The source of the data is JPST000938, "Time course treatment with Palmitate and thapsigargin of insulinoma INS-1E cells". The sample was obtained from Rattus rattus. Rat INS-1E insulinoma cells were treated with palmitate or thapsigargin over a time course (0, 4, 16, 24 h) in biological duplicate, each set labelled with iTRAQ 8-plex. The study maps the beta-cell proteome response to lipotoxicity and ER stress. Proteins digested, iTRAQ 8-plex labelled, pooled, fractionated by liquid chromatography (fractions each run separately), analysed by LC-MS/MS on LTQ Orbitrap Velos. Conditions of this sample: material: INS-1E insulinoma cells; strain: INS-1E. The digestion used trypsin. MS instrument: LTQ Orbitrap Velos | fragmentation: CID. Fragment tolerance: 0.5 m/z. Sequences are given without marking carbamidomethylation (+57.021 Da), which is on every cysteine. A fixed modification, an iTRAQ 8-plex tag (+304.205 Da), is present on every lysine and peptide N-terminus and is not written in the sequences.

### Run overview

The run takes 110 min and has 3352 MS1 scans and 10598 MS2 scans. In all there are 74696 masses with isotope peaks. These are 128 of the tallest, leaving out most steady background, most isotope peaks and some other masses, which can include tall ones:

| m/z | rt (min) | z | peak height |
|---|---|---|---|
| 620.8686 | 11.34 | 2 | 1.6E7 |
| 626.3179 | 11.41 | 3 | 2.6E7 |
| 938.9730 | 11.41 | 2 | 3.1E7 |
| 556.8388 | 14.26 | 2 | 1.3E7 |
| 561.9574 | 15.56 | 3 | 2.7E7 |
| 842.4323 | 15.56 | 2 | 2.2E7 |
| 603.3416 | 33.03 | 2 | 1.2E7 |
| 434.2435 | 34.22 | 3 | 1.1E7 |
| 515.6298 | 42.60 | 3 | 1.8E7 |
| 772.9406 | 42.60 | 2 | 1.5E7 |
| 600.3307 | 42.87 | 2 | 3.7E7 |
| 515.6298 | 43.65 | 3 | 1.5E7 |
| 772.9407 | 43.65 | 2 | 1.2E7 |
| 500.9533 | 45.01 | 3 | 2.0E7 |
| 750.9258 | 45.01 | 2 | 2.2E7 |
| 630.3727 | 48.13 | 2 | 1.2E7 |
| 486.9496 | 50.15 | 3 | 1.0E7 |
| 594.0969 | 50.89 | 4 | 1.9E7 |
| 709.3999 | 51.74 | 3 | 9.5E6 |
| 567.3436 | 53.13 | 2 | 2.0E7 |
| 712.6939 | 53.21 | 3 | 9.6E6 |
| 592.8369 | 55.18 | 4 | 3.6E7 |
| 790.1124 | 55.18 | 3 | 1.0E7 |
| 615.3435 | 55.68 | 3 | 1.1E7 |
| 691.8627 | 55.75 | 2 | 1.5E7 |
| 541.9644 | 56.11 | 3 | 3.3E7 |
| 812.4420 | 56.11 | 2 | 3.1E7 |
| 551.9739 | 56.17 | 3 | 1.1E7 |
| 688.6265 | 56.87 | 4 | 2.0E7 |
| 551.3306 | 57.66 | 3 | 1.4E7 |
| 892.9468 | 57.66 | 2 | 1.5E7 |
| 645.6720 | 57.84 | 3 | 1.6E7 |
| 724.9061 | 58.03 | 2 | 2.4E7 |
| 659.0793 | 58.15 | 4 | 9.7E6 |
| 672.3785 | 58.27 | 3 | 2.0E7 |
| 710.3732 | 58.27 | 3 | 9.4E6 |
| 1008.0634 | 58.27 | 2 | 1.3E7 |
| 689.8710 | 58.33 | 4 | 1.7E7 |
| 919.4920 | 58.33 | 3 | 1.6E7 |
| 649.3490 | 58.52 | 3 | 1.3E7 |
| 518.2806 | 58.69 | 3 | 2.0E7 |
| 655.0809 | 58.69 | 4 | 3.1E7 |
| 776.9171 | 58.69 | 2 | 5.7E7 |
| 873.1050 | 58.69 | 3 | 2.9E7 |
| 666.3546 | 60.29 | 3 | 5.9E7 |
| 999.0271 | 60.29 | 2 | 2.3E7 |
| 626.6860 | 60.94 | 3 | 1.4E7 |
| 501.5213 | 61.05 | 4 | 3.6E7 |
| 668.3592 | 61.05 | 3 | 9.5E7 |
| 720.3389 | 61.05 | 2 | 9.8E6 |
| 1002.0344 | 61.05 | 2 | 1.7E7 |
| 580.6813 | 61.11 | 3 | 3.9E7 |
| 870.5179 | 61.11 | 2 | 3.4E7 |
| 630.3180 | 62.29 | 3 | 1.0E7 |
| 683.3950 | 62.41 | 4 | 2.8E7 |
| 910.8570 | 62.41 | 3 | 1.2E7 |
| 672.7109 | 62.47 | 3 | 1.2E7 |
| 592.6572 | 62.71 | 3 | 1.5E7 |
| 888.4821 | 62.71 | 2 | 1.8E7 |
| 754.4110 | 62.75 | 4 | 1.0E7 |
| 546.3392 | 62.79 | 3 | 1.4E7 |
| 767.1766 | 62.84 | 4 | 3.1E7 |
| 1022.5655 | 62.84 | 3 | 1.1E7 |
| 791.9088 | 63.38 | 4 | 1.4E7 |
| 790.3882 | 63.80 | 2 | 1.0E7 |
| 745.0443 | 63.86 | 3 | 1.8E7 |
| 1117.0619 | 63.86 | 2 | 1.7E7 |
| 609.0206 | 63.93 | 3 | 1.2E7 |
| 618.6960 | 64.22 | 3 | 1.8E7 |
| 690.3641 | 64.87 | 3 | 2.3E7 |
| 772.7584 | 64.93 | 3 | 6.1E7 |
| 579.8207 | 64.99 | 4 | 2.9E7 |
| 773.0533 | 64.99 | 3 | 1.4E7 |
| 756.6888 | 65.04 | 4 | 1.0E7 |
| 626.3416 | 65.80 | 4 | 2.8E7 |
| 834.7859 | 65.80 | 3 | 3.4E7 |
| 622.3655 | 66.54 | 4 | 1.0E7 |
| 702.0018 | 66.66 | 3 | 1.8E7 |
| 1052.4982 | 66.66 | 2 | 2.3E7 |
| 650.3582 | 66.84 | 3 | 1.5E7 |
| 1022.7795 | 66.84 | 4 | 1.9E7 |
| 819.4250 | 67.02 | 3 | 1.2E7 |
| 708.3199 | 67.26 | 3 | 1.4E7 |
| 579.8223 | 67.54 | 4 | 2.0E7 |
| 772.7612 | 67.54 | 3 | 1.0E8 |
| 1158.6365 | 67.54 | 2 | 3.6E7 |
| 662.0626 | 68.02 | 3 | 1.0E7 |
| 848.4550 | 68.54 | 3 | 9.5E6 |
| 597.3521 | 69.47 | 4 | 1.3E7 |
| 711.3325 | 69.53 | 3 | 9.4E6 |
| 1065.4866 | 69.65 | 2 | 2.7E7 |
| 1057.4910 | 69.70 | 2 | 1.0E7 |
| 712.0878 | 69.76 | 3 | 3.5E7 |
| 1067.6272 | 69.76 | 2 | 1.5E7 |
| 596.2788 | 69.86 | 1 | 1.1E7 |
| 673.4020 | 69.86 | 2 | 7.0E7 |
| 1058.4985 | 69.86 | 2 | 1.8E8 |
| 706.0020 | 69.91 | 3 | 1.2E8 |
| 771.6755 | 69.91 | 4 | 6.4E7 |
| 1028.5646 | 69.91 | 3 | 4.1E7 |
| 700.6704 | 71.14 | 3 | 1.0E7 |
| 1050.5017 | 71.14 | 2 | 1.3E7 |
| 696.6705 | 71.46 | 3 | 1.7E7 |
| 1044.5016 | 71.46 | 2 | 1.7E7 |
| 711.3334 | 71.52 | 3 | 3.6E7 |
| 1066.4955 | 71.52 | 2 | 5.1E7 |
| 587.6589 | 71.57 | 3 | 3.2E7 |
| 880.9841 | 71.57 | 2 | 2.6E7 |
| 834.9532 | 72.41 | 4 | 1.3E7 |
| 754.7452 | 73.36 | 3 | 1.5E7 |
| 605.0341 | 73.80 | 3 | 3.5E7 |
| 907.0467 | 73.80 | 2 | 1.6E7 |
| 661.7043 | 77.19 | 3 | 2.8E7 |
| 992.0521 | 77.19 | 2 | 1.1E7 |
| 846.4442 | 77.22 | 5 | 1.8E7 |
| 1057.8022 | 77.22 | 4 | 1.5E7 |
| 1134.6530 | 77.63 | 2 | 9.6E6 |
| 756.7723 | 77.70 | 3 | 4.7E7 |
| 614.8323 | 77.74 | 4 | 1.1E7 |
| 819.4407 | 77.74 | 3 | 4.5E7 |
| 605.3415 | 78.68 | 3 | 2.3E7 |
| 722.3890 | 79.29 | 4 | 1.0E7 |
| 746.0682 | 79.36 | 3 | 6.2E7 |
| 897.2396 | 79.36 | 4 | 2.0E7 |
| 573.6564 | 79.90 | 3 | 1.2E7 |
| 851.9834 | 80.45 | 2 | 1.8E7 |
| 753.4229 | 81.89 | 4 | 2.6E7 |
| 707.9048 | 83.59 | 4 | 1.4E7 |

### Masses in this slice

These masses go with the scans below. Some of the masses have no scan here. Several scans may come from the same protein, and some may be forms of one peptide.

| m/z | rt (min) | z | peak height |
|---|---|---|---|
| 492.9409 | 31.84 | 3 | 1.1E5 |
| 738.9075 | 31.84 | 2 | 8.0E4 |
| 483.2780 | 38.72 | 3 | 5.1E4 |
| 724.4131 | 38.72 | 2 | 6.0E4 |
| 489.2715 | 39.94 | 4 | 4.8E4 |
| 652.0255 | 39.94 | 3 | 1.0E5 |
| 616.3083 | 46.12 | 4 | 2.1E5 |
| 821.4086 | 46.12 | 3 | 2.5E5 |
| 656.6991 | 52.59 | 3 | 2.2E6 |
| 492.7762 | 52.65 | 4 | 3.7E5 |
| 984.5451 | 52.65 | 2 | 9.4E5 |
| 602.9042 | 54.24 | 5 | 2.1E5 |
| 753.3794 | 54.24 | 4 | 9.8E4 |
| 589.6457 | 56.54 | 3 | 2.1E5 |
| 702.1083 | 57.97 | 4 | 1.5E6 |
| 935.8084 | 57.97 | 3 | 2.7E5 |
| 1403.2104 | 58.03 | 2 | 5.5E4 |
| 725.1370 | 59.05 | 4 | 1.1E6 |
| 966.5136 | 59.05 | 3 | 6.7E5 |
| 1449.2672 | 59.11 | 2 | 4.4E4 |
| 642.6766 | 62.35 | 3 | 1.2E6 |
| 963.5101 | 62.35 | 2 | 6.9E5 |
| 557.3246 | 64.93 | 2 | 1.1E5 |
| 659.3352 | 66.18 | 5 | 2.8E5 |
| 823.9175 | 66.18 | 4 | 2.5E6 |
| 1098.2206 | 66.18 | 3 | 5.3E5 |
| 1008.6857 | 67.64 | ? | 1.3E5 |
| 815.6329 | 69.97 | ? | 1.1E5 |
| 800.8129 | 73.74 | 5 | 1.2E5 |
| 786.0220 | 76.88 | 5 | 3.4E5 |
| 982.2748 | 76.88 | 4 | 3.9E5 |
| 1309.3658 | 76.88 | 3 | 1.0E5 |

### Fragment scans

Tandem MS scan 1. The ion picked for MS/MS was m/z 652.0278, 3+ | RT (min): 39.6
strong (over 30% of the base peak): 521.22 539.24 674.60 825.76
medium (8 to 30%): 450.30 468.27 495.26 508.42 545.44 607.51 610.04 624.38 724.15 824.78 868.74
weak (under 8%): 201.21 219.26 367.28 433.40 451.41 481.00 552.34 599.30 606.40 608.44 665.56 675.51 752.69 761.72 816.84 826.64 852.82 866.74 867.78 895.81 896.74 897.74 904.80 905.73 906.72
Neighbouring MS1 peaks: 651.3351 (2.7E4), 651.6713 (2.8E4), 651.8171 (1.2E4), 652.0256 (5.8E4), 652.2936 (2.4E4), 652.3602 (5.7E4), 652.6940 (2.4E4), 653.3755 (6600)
Labelled peaks: b8++ or a3+ = 674.60 | b9++ = 724.15 | y2+ = 508.42 | b7++ = 610.04 | y3+ = 607.51 | b6++ = 545.44 | y10++ = 761.72 | b5++ = 481.00
Assignment: QLREEEEEVGK
Probability: 0.99
Not ruled out: n/a

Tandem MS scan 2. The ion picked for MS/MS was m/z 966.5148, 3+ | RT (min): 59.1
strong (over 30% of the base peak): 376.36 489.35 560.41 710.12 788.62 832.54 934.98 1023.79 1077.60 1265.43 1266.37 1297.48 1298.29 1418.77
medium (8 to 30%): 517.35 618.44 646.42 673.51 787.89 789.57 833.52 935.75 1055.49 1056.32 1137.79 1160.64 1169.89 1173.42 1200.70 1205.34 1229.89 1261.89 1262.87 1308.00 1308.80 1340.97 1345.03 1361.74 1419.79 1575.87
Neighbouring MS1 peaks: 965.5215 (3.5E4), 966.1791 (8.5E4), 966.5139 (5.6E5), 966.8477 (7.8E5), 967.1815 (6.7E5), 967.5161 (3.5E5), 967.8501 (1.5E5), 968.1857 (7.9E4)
Labelled peaks: b1+ = 376.36 | y11+ = 1418.77 | y8+ = 832.54 | b3+ = 560.41 | y11++ = 710.12 | b2+ = 489.35 | b7+ = 1077.60 | y21++ = 1261.89 | y11+ 13C = 1419.79 | y13++ = 787.89 | b4+ = 673.51 | y6+ = 646.42 | y17++ = 1055.49 | y20++ = 1205.34 | y5+ = 517.35 | y8+ 13C = 833.52 | y19-H2O++ = 1160.64 | y19++ = 1169.89 | y10+ = 1361.74
Assignment: ALALDCEM[+15.9949]VGVGPKGEESIAAR
Probability: 0.99
Not ruled out: n/a

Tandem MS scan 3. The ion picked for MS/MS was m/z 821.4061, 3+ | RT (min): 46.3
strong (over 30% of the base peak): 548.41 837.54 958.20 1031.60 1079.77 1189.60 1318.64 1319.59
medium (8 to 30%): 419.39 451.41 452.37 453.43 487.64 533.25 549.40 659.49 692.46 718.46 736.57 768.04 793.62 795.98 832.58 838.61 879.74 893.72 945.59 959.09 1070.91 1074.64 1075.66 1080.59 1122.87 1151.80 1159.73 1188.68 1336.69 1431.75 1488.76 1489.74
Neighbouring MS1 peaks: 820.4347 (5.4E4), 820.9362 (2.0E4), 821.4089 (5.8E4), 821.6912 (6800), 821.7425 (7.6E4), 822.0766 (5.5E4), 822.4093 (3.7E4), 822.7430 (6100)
Labelled peaks: y2+ = 548.41 | b14++ = 958.20 | y4+ = 837.54 | b9+ = 1318.64 | b9+ 13C = 1319.59 | y6+ = 1031.60 | b11+ = 1488.76 | y3-H2O+ = 659.49 | b7+ = 1074.64 | y1+ = 451.41 | y2+ 13C = 549.40 | b11+ 13C = 1489.74 | b13++ = 893.72 | b10+ = 1431.75 | b5+ = 832.58 | b4+ = 718.46 | b2+ = 533.25 | b6+ = 945.59 | y4+ 13C = 838.61 | b1+ or y4++ = 419.39 | b7+ 13C = 1075.66
Assignment: NNGQNLEEDLGHCEPK
Probability: 0.99
Not ruled out: n/a

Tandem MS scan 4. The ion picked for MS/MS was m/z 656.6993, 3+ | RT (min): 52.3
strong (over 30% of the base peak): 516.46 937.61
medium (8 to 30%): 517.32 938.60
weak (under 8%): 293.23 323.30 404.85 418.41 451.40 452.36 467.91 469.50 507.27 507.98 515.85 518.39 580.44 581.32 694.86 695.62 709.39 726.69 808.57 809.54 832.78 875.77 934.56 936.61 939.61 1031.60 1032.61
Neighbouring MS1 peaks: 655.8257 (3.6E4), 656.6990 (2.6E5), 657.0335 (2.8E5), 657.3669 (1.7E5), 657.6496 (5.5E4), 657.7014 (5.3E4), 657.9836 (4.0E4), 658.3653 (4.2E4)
Labelled peaks: y6++ = 516.46 | b5+ = 937.61 | b5+ 13C = 938.60 | y6+ = 1031.60 | y2+ = 580.44 | y1+ = 451.40 | y3+ = 709.39 | y6+ 13C = 1032.61 | b1+ = 418.41 | b4+ = 808.57 | y5+ = 934.56 | b4+ 13C = 809.54
Assignment: LVQYEPPQEEK
Probability: 0.99
Not ruled out: n/a

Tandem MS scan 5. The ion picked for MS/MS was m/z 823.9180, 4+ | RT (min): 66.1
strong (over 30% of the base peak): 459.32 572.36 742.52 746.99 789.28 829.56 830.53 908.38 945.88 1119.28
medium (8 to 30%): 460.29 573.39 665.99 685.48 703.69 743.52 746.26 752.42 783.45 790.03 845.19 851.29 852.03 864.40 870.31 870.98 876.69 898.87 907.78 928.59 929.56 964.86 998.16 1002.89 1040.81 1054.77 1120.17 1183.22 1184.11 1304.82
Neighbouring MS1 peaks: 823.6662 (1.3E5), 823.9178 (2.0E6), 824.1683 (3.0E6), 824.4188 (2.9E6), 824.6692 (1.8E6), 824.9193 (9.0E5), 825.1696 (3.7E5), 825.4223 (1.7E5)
Labelled peaks: b17+++ = 789.28 | y8+ = 829.56 | b22+++ = 945.88 | y7+ = 742.52 | y5+ = 572.36 | y4+ = 459.32 | y8+ 13C = 830.53 | b16++ = 1119.28 | b17++ = 1183.22 | b14++ = 998.16 | b23+++ = 964.86 | y9+ = 928.59 | y7+ 13C = 743.52 | b15+++ = 703.69 | b15++ = 1054.77 | b19+++ = 851.29 | y6+ = 685.48 | b20+++ = 870.31 | y5+ 13C = 573.39 | b14+++ = 665.99 | y9+ 13C = 929.56 | b20++ = 1304.82 | b12++ = 876.69 | y4+ 13C = 460.29
Assignment: RVTNDARENEM[+15.9949]DENLEQVSGIIGNLR
Probability: 0.90
Not ruled out: n/a

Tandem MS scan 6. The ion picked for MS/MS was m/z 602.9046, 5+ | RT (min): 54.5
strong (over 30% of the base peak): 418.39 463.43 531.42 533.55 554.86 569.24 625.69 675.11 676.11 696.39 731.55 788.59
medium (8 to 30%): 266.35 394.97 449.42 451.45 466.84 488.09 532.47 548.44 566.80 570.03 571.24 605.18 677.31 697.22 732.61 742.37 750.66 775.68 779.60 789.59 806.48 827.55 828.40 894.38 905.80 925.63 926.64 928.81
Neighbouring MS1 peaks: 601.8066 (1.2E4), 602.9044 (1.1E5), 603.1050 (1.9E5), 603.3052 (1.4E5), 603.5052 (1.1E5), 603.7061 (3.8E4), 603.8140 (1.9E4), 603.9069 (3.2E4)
Labelled peaks: y10++ = 675.11 | y17+++ = 696.39 | y15+++ = 625.69 | b5+ = 788.59 | y13+++ = 554.86 | b4+ or y11++ = 731.55 | b6++ = 463.43 | y4+ or b2+ = 531.42 | b1+ = 418.39 | b12++ = 775.68 | b5+ 13C = 789.59 | b6+ = 925.63 | y6++ or b5++ = 394.97 | y11+++ = 488.09 | y21+++ or b19+++ = 827.55 | y4++ or b2++ = 266.35 | b21+++ = 894.38
Assignment: LLAEGHPDPDAELQRM[+15.9949]EQEAERR
Probability: 0.99
Not ruled out: n/a

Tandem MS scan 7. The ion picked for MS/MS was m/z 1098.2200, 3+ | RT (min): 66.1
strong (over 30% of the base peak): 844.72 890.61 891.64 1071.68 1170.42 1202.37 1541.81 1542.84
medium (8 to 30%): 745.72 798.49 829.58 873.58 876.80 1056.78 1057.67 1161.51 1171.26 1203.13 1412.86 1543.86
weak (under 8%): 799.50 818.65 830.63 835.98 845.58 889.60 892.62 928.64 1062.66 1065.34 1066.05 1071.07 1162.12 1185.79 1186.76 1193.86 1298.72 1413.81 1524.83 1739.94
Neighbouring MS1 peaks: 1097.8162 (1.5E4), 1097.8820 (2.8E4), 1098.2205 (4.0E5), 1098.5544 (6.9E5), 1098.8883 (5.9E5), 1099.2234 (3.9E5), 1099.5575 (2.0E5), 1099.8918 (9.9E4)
Same neutral mass as scan 5, at another charge and at about the same time. The peaks in common include scan 5's b12++, y8+ and y9+.
Labelled peaks: b5+ = 890.61 | y21++ = 1202.37 | y14+ = 1541.81 | b5+ 13C = 891.64 | y14+ 13C = 1542.84 | y10+ = 1056.78 | b12++ = 876.80 | y13+ = 1412.86 | y10+ 13C = 1057.67 | y8+ = 829.58 | b5-NH3+ = 873.58 | b10++ = 745.72 | y13+ 13C = 1413.81 | y14-NH3+ = 1524.83 | y9+ = 928.64 | y11+ = 1185.79 | y8+ 13C = 830.63 | y12+ = 1298.72
Assignment: RVTNDARENEM[+15.9949]DENLEQVSGIIGNLR
Probability: 0.90
Not ruled out: n/a

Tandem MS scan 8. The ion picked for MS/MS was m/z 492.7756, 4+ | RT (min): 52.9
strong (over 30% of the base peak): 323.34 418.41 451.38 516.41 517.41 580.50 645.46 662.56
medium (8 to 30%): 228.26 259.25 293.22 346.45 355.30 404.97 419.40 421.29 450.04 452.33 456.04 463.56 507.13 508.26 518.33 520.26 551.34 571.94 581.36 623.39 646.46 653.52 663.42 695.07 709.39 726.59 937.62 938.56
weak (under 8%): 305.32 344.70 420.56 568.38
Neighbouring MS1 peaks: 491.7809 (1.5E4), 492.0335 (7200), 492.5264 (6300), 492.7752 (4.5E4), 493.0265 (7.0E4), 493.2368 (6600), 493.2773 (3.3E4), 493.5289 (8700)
The same neutral mass as scan 4, in a different charge state. Shared peaks include that scan's b1+, b5+, y1+, y2+, y3+ and y6++.
Labelled peaks: y6++ = 516.41 | y8++ = 662.56 | b1+ = 418.41 | y1+ = 451.38 | b3+ = 645.46 | y2+ = 580.50 | b3++ = 323.34 | y3+ = 709.39 | y9++ = 726.59 | b4++ = 404.97 | y1+ 13C = 452.33 | b5+ = 937.62 | b1+ 13C = 419.40 | b9++ = 695.07 | b5+ 13C = 938.56 | y8-H2O++ = 653.52 | b3+ 13C = 646.46 | y7-H2O++ = 571.94 | y3++ = 355.30
Assignment: LVQYEPPQEEK
Probability: 0.99
Not ruled out: n/a

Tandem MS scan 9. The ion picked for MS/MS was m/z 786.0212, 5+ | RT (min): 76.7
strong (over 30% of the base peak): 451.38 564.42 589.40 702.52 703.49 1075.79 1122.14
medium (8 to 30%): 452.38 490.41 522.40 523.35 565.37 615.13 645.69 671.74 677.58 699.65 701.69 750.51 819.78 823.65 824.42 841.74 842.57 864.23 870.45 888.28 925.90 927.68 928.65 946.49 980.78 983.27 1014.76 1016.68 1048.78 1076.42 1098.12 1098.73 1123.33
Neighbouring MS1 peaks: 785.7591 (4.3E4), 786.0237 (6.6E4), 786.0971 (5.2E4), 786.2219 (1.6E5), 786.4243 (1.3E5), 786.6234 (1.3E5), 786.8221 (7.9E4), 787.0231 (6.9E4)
Labelled peaks: b4+ = 702.52 | y1+ = 451.38 | y2+ = 564.42 | b4+ 13C = 703.49 | b3+ = 589.40 | y22+++ = 1075.79 | b6+ = 927.68 | y2+ 13C = 565.37 | y4+ = 750.51 | y1+ 13C = 452.38 | y12++ = 1014.76 | b2+ = 490.41 | y19+++ = 946.49
Assignment: NAVIPQYQALFSM[+15.9949]DKCELNVTEDALK
Probability: 0.90
Not ruled out: n/a

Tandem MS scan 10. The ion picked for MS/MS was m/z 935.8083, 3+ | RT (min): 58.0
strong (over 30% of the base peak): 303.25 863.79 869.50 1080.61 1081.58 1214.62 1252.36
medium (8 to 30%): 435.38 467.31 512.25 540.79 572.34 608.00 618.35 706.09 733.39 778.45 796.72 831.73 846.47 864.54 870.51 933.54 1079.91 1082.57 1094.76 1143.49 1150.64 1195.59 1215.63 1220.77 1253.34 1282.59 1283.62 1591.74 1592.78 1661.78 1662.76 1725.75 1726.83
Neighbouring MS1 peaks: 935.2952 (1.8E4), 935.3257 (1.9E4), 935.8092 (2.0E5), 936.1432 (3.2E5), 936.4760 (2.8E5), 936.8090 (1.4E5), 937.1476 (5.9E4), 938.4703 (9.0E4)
Labelled peaks: y9+ = 1080.61 | y9+ 13C = 1081.58 | b21++ = 1252.36 | b14++ = 863.79 | y2+ = 303.25 | b9+ = 1214.62 | y9++ = 540.79 | y14++ = 796.72 | y11+ = 1282.59 | b9++ = 608.00 | y5+ = 618.35 | y7+ = 846.47 | y14+ = 1591.74 | b6++ = 467.31 | b9+ 13C = 1215.63 | y14+ 13C = 1592.78 | y15++ = 831.73 | y6+ = 733.39 | y11+ 13C = 1283.62 | b8+ = 1143.49 | b8++ = 572.34 | y15+ = 1662.76 | a2+ = 435.38 | b11++ = 706.09 | b6+ = 933.54 | y10+ = 1195.59 | b18++ = 1094.76
Assignment: SAM[+15.9949]AHDPIAPVLSDPHLDTVDQR
Probability: 0.99
Not ruled out: n/a

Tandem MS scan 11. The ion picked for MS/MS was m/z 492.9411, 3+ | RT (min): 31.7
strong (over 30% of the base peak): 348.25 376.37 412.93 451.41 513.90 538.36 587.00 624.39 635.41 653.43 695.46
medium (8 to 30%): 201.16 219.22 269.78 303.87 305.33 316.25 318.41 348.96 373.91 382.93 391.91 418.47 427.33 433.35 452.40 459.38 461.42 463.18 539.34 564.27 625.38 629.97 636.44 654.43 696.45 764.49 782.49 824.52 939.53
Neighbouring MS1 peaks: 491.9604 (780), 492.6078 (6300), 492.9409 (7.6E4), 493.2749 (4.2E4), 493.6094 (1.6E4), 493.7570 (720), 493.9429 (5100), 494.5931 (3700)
Labelled peaks: y1+ = 451.41 | b7++ = 513.90 | b3+ = 624.39 | y3+ = 653.43 | y2+ = 538.36 | b4+ = 695.46 | b4++ or a1+ = 348.25 | y3-H2O+ = 635.41 | b5++ = 412.93 | b1+ = 376.37 | b5+ = 824.52 | b2-H2O+ = 459.38 | y4-H2O+ = 764.49 | b4+ 13C = 696.45 | y4-H2O++ = 382.93 | b3+ 13C = 625.38 | y4+ = 782.49 | b6-H2O++ = 461.42 | y3+ 13C = 654.43 | y1+ 13C = 452.40 | y4++ = 391.91 | y5-H2O++ = 418.47 | y5++ = 427.33 | y1-H2O+ = 433.35 | y2++ = 269.78 | b6+ = 939.53 | y2+ 13C = 539.34
Assignment: ATFAEDSK
Probability: 0.99
Not ruled out: n/a

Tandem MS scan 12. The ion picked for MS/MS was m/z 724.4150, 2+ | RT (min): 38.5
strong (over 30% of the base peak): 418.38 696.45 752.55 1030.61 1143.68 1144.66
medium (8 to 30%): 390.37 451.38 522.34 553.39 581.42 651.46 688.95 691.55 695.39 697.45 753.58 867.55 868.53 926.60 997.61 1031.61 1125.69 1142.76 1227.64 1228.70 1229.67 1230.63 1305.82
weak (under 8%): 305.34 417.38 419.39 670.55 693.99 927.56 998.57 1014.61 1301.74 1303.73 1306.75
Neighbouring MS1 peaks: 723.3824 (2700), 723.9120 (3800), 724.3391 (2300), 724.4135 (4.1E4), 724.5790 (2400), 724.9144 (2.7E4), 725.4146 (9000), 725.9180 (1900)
Labelled peaks: b3+ = 696.45 | y6+ = 1030.61 | y4+ = 752.55 | b1+ = 418.38 | y2+ = 522.34 | y5+ = 867.55 | b5+ = 926.60 | y6+ 13C = 1031.61 | y1+ = 451.38 | y4+ 13C = 753.58 | b2+ = 581.42 | b6+ = 997.61 | b3+ 13C = 697.45 | a1+ = 390.37 | a2+ = 553.39 | y3+ = 651.46 | y5+ 13C = 868.53 | b5+ 13C = 927.56 | b6+ 13C = 998.57 | b1+ 13C = 419.39
Assignment: LYDTEAK
Probability: 0.99
Not ruled out: n/a

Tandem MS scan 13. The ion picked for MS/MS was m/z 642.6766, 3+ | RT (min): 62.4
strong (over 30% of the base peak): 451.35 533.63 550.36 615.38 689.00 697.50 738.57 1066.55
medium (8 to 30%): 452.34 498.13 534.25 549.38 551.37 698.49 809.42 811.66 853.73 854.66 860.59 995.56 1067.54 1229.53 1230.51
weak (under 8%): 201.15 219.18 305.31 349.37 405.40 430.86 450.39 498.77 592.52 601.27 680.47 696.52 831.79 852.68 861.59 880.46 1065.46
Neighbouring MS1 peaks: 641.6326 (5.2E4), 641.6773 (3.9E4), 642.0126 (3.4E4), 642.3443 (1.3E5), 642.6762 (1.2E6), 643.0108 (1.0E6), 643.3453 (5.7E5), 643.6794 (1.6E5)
Labelled peaks: y1+ = 451.35 | y2+ = 550.36 | y3+ = 697.50 | b9++ = 689.00 | b7+ = 1066.55 | b8++ = 615.38 | b7++ = 533.63 | b10++ = 738.57 | b7+ 13C = 1067.54 | b8+ = 1229.53 | y4+ = 860.59 | b6++ = 498.13 | y2+ 13C = 551.37 | y3+ 13C = 698.49 | y1+ 13C = 452.34 | b6+ = 995.56 | b4+ = 809.42 | b8+ 13C = 1230.51 | y3++ = 349.37 | y4++ = 430.86 | b4++ = 405.40 | y4+ 13C = 861.59 | b5+ = 880.46
Assignment: NNFEADAYFVK
Probability: 0.99
Not ruled out: n/a

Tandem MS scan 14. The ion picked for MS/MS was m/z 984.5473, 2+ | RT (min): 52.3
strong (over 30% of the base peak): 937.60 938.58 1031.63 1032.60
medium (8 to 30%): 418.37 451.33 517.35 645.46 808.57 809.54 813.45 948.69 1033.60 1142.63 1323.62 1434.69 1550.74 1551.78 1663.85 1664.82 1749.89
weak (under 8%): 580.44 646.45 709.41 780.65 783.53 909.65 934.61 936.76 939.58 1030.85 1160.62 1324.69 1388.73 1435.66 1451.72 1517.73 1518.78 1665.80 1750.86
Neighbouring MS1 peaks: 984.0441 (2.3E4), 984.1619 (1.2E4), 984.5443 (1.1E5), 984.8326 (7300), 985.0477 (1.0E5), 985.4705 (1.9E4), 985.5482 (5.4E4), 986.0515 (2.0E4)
Same neutral mass as scan 4, at another charge and at about the same time. Shared peaks include scan 4's b1+, b4+, b5+, y1+, y2+, y3+, y5+ and y6+.
Labelled peaks: y6+ = 1031.63 | b5+ = 937.60 | y6+ 13C = 1032.60 | b5+ 13C = 938.58 | b1+ = 418.37 | b2+ = 517.35 | b3+ = 645.46 | b4+ = 808.57 | y10+ = 1550.74 | y8+ = 1323.62 | y9-NH3+ = 1434.69 | b4+ 13C = 809.54 | y10+ 13C = 1551.78 | y7-H2O+ = 1142.63 | y1+ = 451.33 | a5+ = 909.65 | y7+ = 1160.62 | y8+ 13C = 1324.69 | y5+ = 934.61 | y9-NH3+ 13C = 1435.66 | a4+ = 780.65 | y2+ = 580.44 | b3+ 13C = 646.45 | y9+ = 1451.72 | b10+ = 1517.73 | b10+ 13C = 1518.78 | y3+ = 709.41 | b9+ = 1388.73
Assignment: LVQYEPPQEEK
Probability: 0.99
Not ruled out: n/a

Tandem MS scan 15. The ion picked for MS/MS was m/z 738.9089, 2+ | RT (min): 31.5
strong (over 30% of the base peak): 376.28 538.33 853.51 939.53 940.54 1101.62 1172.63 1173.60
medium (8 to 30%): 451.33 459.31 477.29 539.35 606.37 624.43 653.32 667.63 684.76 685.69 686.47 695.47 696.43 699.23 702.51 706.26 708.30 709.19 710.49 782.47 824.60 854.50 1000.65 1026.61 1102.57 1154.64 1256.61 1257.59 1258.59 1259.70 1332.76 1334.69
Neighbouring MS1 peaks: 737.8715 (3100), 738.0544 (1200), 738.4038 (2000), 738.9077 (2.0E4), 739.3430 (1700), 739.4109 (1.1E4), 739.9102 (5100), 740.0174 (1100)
The same neutral mass as scan 11, in a different charge state and at about the same time. Recurring here: scan 11's b3+, b4+, b5+, b6+, y1+, y2+, y3+ and y4+.
Labelled peaks: b6+ = 939.53 | y2+ = 538.33 | y7+ = 1101.62 | b1+ = 376.28 | b6+ 13C = 940.54 | y5+ = 853.51 | b4+ = 695.47 | y6+ = 1000.65 | y7+ 13C = 1102.57 | b3+ = 624.43 | b5+ = 824.60 | y4+ = 782.47 | y3+ = 653.32 | y1+ = 451.33 | b2+ = 477.29 | b2-H2O+ = 459.31 | b7+ = 1026.61 | b3-H2O+ = 606.37 | b4+ 13C = 696.43 | y5+ 13C = 854.50 | y2+ 13C = 539.35
Assignment: ATFAEDSK
Probability: 0.99
Not ruled out: n/a

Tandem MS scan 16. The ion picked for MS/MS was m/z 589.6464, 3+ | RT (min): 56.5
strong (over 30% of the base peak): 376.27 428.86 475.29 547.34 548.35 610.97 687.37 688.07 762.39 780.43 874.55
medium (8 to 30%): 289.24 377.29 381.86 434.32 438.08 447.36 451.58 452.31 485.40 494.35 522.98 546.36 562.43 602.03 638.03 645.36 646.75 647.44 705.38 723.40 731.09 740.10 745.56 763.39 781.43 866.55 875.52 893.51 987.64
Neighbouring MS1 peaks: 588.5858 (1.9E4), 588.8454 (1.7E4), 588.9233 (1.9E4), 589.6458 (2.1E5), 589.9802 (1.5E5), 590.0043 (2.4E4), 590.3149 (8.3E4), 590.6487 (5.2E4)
Labelled peaks: b2+ = 547.34 | y3+ = 376.27 | y7+ = 780.43 | b5+ = 874.55 | b10-H2O++ = 687.37 | y11++ = 610.97 | y4+ = 475.29 | b2+ 13C = 548.35 | b5+ 13C = 875.52 | b9-H2O++ = 638.03 | y6+ = 723.40 | b7++ = 522.98 | b1+ = 434.32 | b6++ = 494.35 | y11-H2O++ = 602.03 | b11++ = 740.10 | y7+ 13C = 781.43 | b6+ = 987.64 | y8++ = 447.36 | b9++ = 646.75 | y10++ = 562.43 | y2+ = 289.24 | y7-H2O++ = 381.86 | b4+ = 745.56 | b11-H2O++ = 731.09 | b6-H2O++ = 485.40 | y6-H2O+ = 705.38 | y8+ = 893.51 | y3+ 13C = 377.29
Assignment: EIPTELGM[+15.9949]TVSNR
Probability: 0.99
Not ruled out: n/a

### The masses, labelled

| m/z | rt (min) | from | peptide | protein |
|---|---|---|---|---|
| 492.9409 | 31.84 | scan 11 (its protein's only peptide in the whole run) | ATFAEDSK | Ece1 (rests on one peptide) |
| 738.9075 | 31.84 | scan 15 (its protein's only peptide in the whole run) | ATFAEDSK | Ece1 (rests on one peptide) |
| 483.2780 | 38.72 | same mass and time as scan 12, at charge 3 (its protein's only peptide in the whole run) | LYDTEAK | Wdr91 (rests on one peptide) |
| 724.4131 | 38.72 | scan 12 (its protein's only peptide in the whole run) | LYDTEAK | Wdr91 (rests on one peptide) |
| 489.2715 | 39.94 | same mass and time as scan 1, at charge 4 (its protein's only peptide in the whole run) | QLREEEEEVGK | Ccdc12 (rests on one peptide) |
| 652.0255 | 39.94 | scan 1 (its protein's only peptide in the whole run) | QLREEEEEVGK | Ccdc12 (rests on one peptide) |
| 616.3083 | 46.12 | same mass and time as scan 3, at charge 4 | NNGQNLEEDLGHCEPK | Grpel1 |
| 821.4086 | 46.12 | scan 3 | NNGQNLEEDLGHCEPK | Grpel1 |
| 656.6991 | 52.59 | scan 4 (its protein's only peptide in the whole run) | LVQYEPPQEEK | Mycbp (rests on one peptide) |
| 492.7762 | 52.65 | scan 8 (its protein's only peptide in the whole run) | LVQYEPPQEEK | Mycbp (rests on one peptide) |
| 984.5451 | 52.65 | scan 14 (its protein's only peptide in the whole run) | LVQYEPPQEEK | Mycbp (rests on one peptide) |
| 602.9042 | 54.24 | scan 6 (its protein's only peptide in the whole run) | LLAEGHPDPDAELQRM[+15.9949]EQEAERR | Rbm25 (rests on one peptide) |
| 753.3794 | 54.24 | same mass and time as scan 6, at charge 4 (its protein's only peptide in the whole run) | LLAEGHPDPDAELQRM[+15.9949]EQEAERR | Rbm25 (rests on one peptide) |
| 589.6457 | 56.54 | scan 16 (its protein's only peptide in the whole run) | EIPTELGM[+15.9949]TVSNR | Uimc1 (rests on one peptide) |
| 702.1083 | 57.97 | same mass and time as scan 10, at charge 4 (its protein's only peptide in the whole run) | SAM[+15.9949]AHDPIAPVLSDPHLDTVDQR | Fam20b (rests on one peptide) |
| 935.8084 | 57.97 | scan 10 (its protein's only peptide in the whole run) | SAM[+15.9949]AHDPIAPVLSDPHLDTVDQR | Fam20b (rests on one peptide) |
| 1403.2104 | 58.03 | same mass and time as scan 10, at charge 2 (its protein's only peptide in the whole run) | SAM[+15.9949]AHDPIAPVLSDPHLDTVDQR | Fam20b (rests on one peptide) |
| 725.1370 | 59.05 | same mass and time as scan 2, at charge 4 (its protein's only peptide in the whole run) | ALALDCEM[+15.9949]VGVGPKGEESIAAR | Rexo4 (rests on one peptide) |
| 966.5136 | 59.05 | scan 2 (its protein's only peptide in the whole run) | ALALDCEM[+15.9949]VGVGPKGEESIAAR | Rexo4 (rests on one peptide) |
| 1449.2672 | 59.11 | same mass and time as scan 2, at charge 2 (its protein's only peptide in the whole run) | ALALDCEM[+15.9949]VGVGPKGEESIAAR | Rexo4 (rests on one peptide) |
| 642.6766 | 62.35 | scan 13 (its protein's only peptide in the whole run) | NNFEADAYFVK | Itfg1 (rests on one peptide) |
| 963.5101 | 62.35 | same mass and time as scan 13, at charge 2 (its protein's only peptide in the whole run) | NNFEADAYFVK | Itfg1 (rests on one peptide) |
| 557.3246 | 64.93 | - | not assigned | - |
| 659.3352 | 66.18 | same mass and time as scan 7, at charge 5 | RVTNDARENEM[+15.9949]DENLEQVSGIIGNLR | Snap25 |
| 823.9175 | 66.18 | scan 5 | RVTNDARENEM[+15.9949]DENLEQVSGIIGNLR | Snap25 |
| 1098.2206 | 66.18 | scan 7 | RVTNDARENEM[+15.9949]DENLEQVSGIIGNLR | Snap25 |
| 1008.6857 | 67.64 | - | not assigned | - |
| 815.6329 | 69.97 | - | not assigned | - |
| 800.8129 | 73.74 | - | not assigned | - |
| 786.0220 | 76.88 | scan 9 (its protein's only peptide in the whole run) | NAVIPQYQALFSM[+15.9949]DKCELNVTEDALK | Clpx (rests on one peptide) |
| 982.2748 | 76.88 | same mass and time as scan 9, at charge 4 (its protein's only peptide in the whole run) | NAVIPQYQALFSM[+15.9949]DKCELNVTEDALK | Clpx (rests on one peptide) |
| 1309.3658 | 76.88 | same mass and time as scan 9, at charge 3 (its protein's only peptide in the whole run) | NAVIPQYQALFSM[+15.9949]DKCELNVTEDALK | Clpx (rests on one peptide) |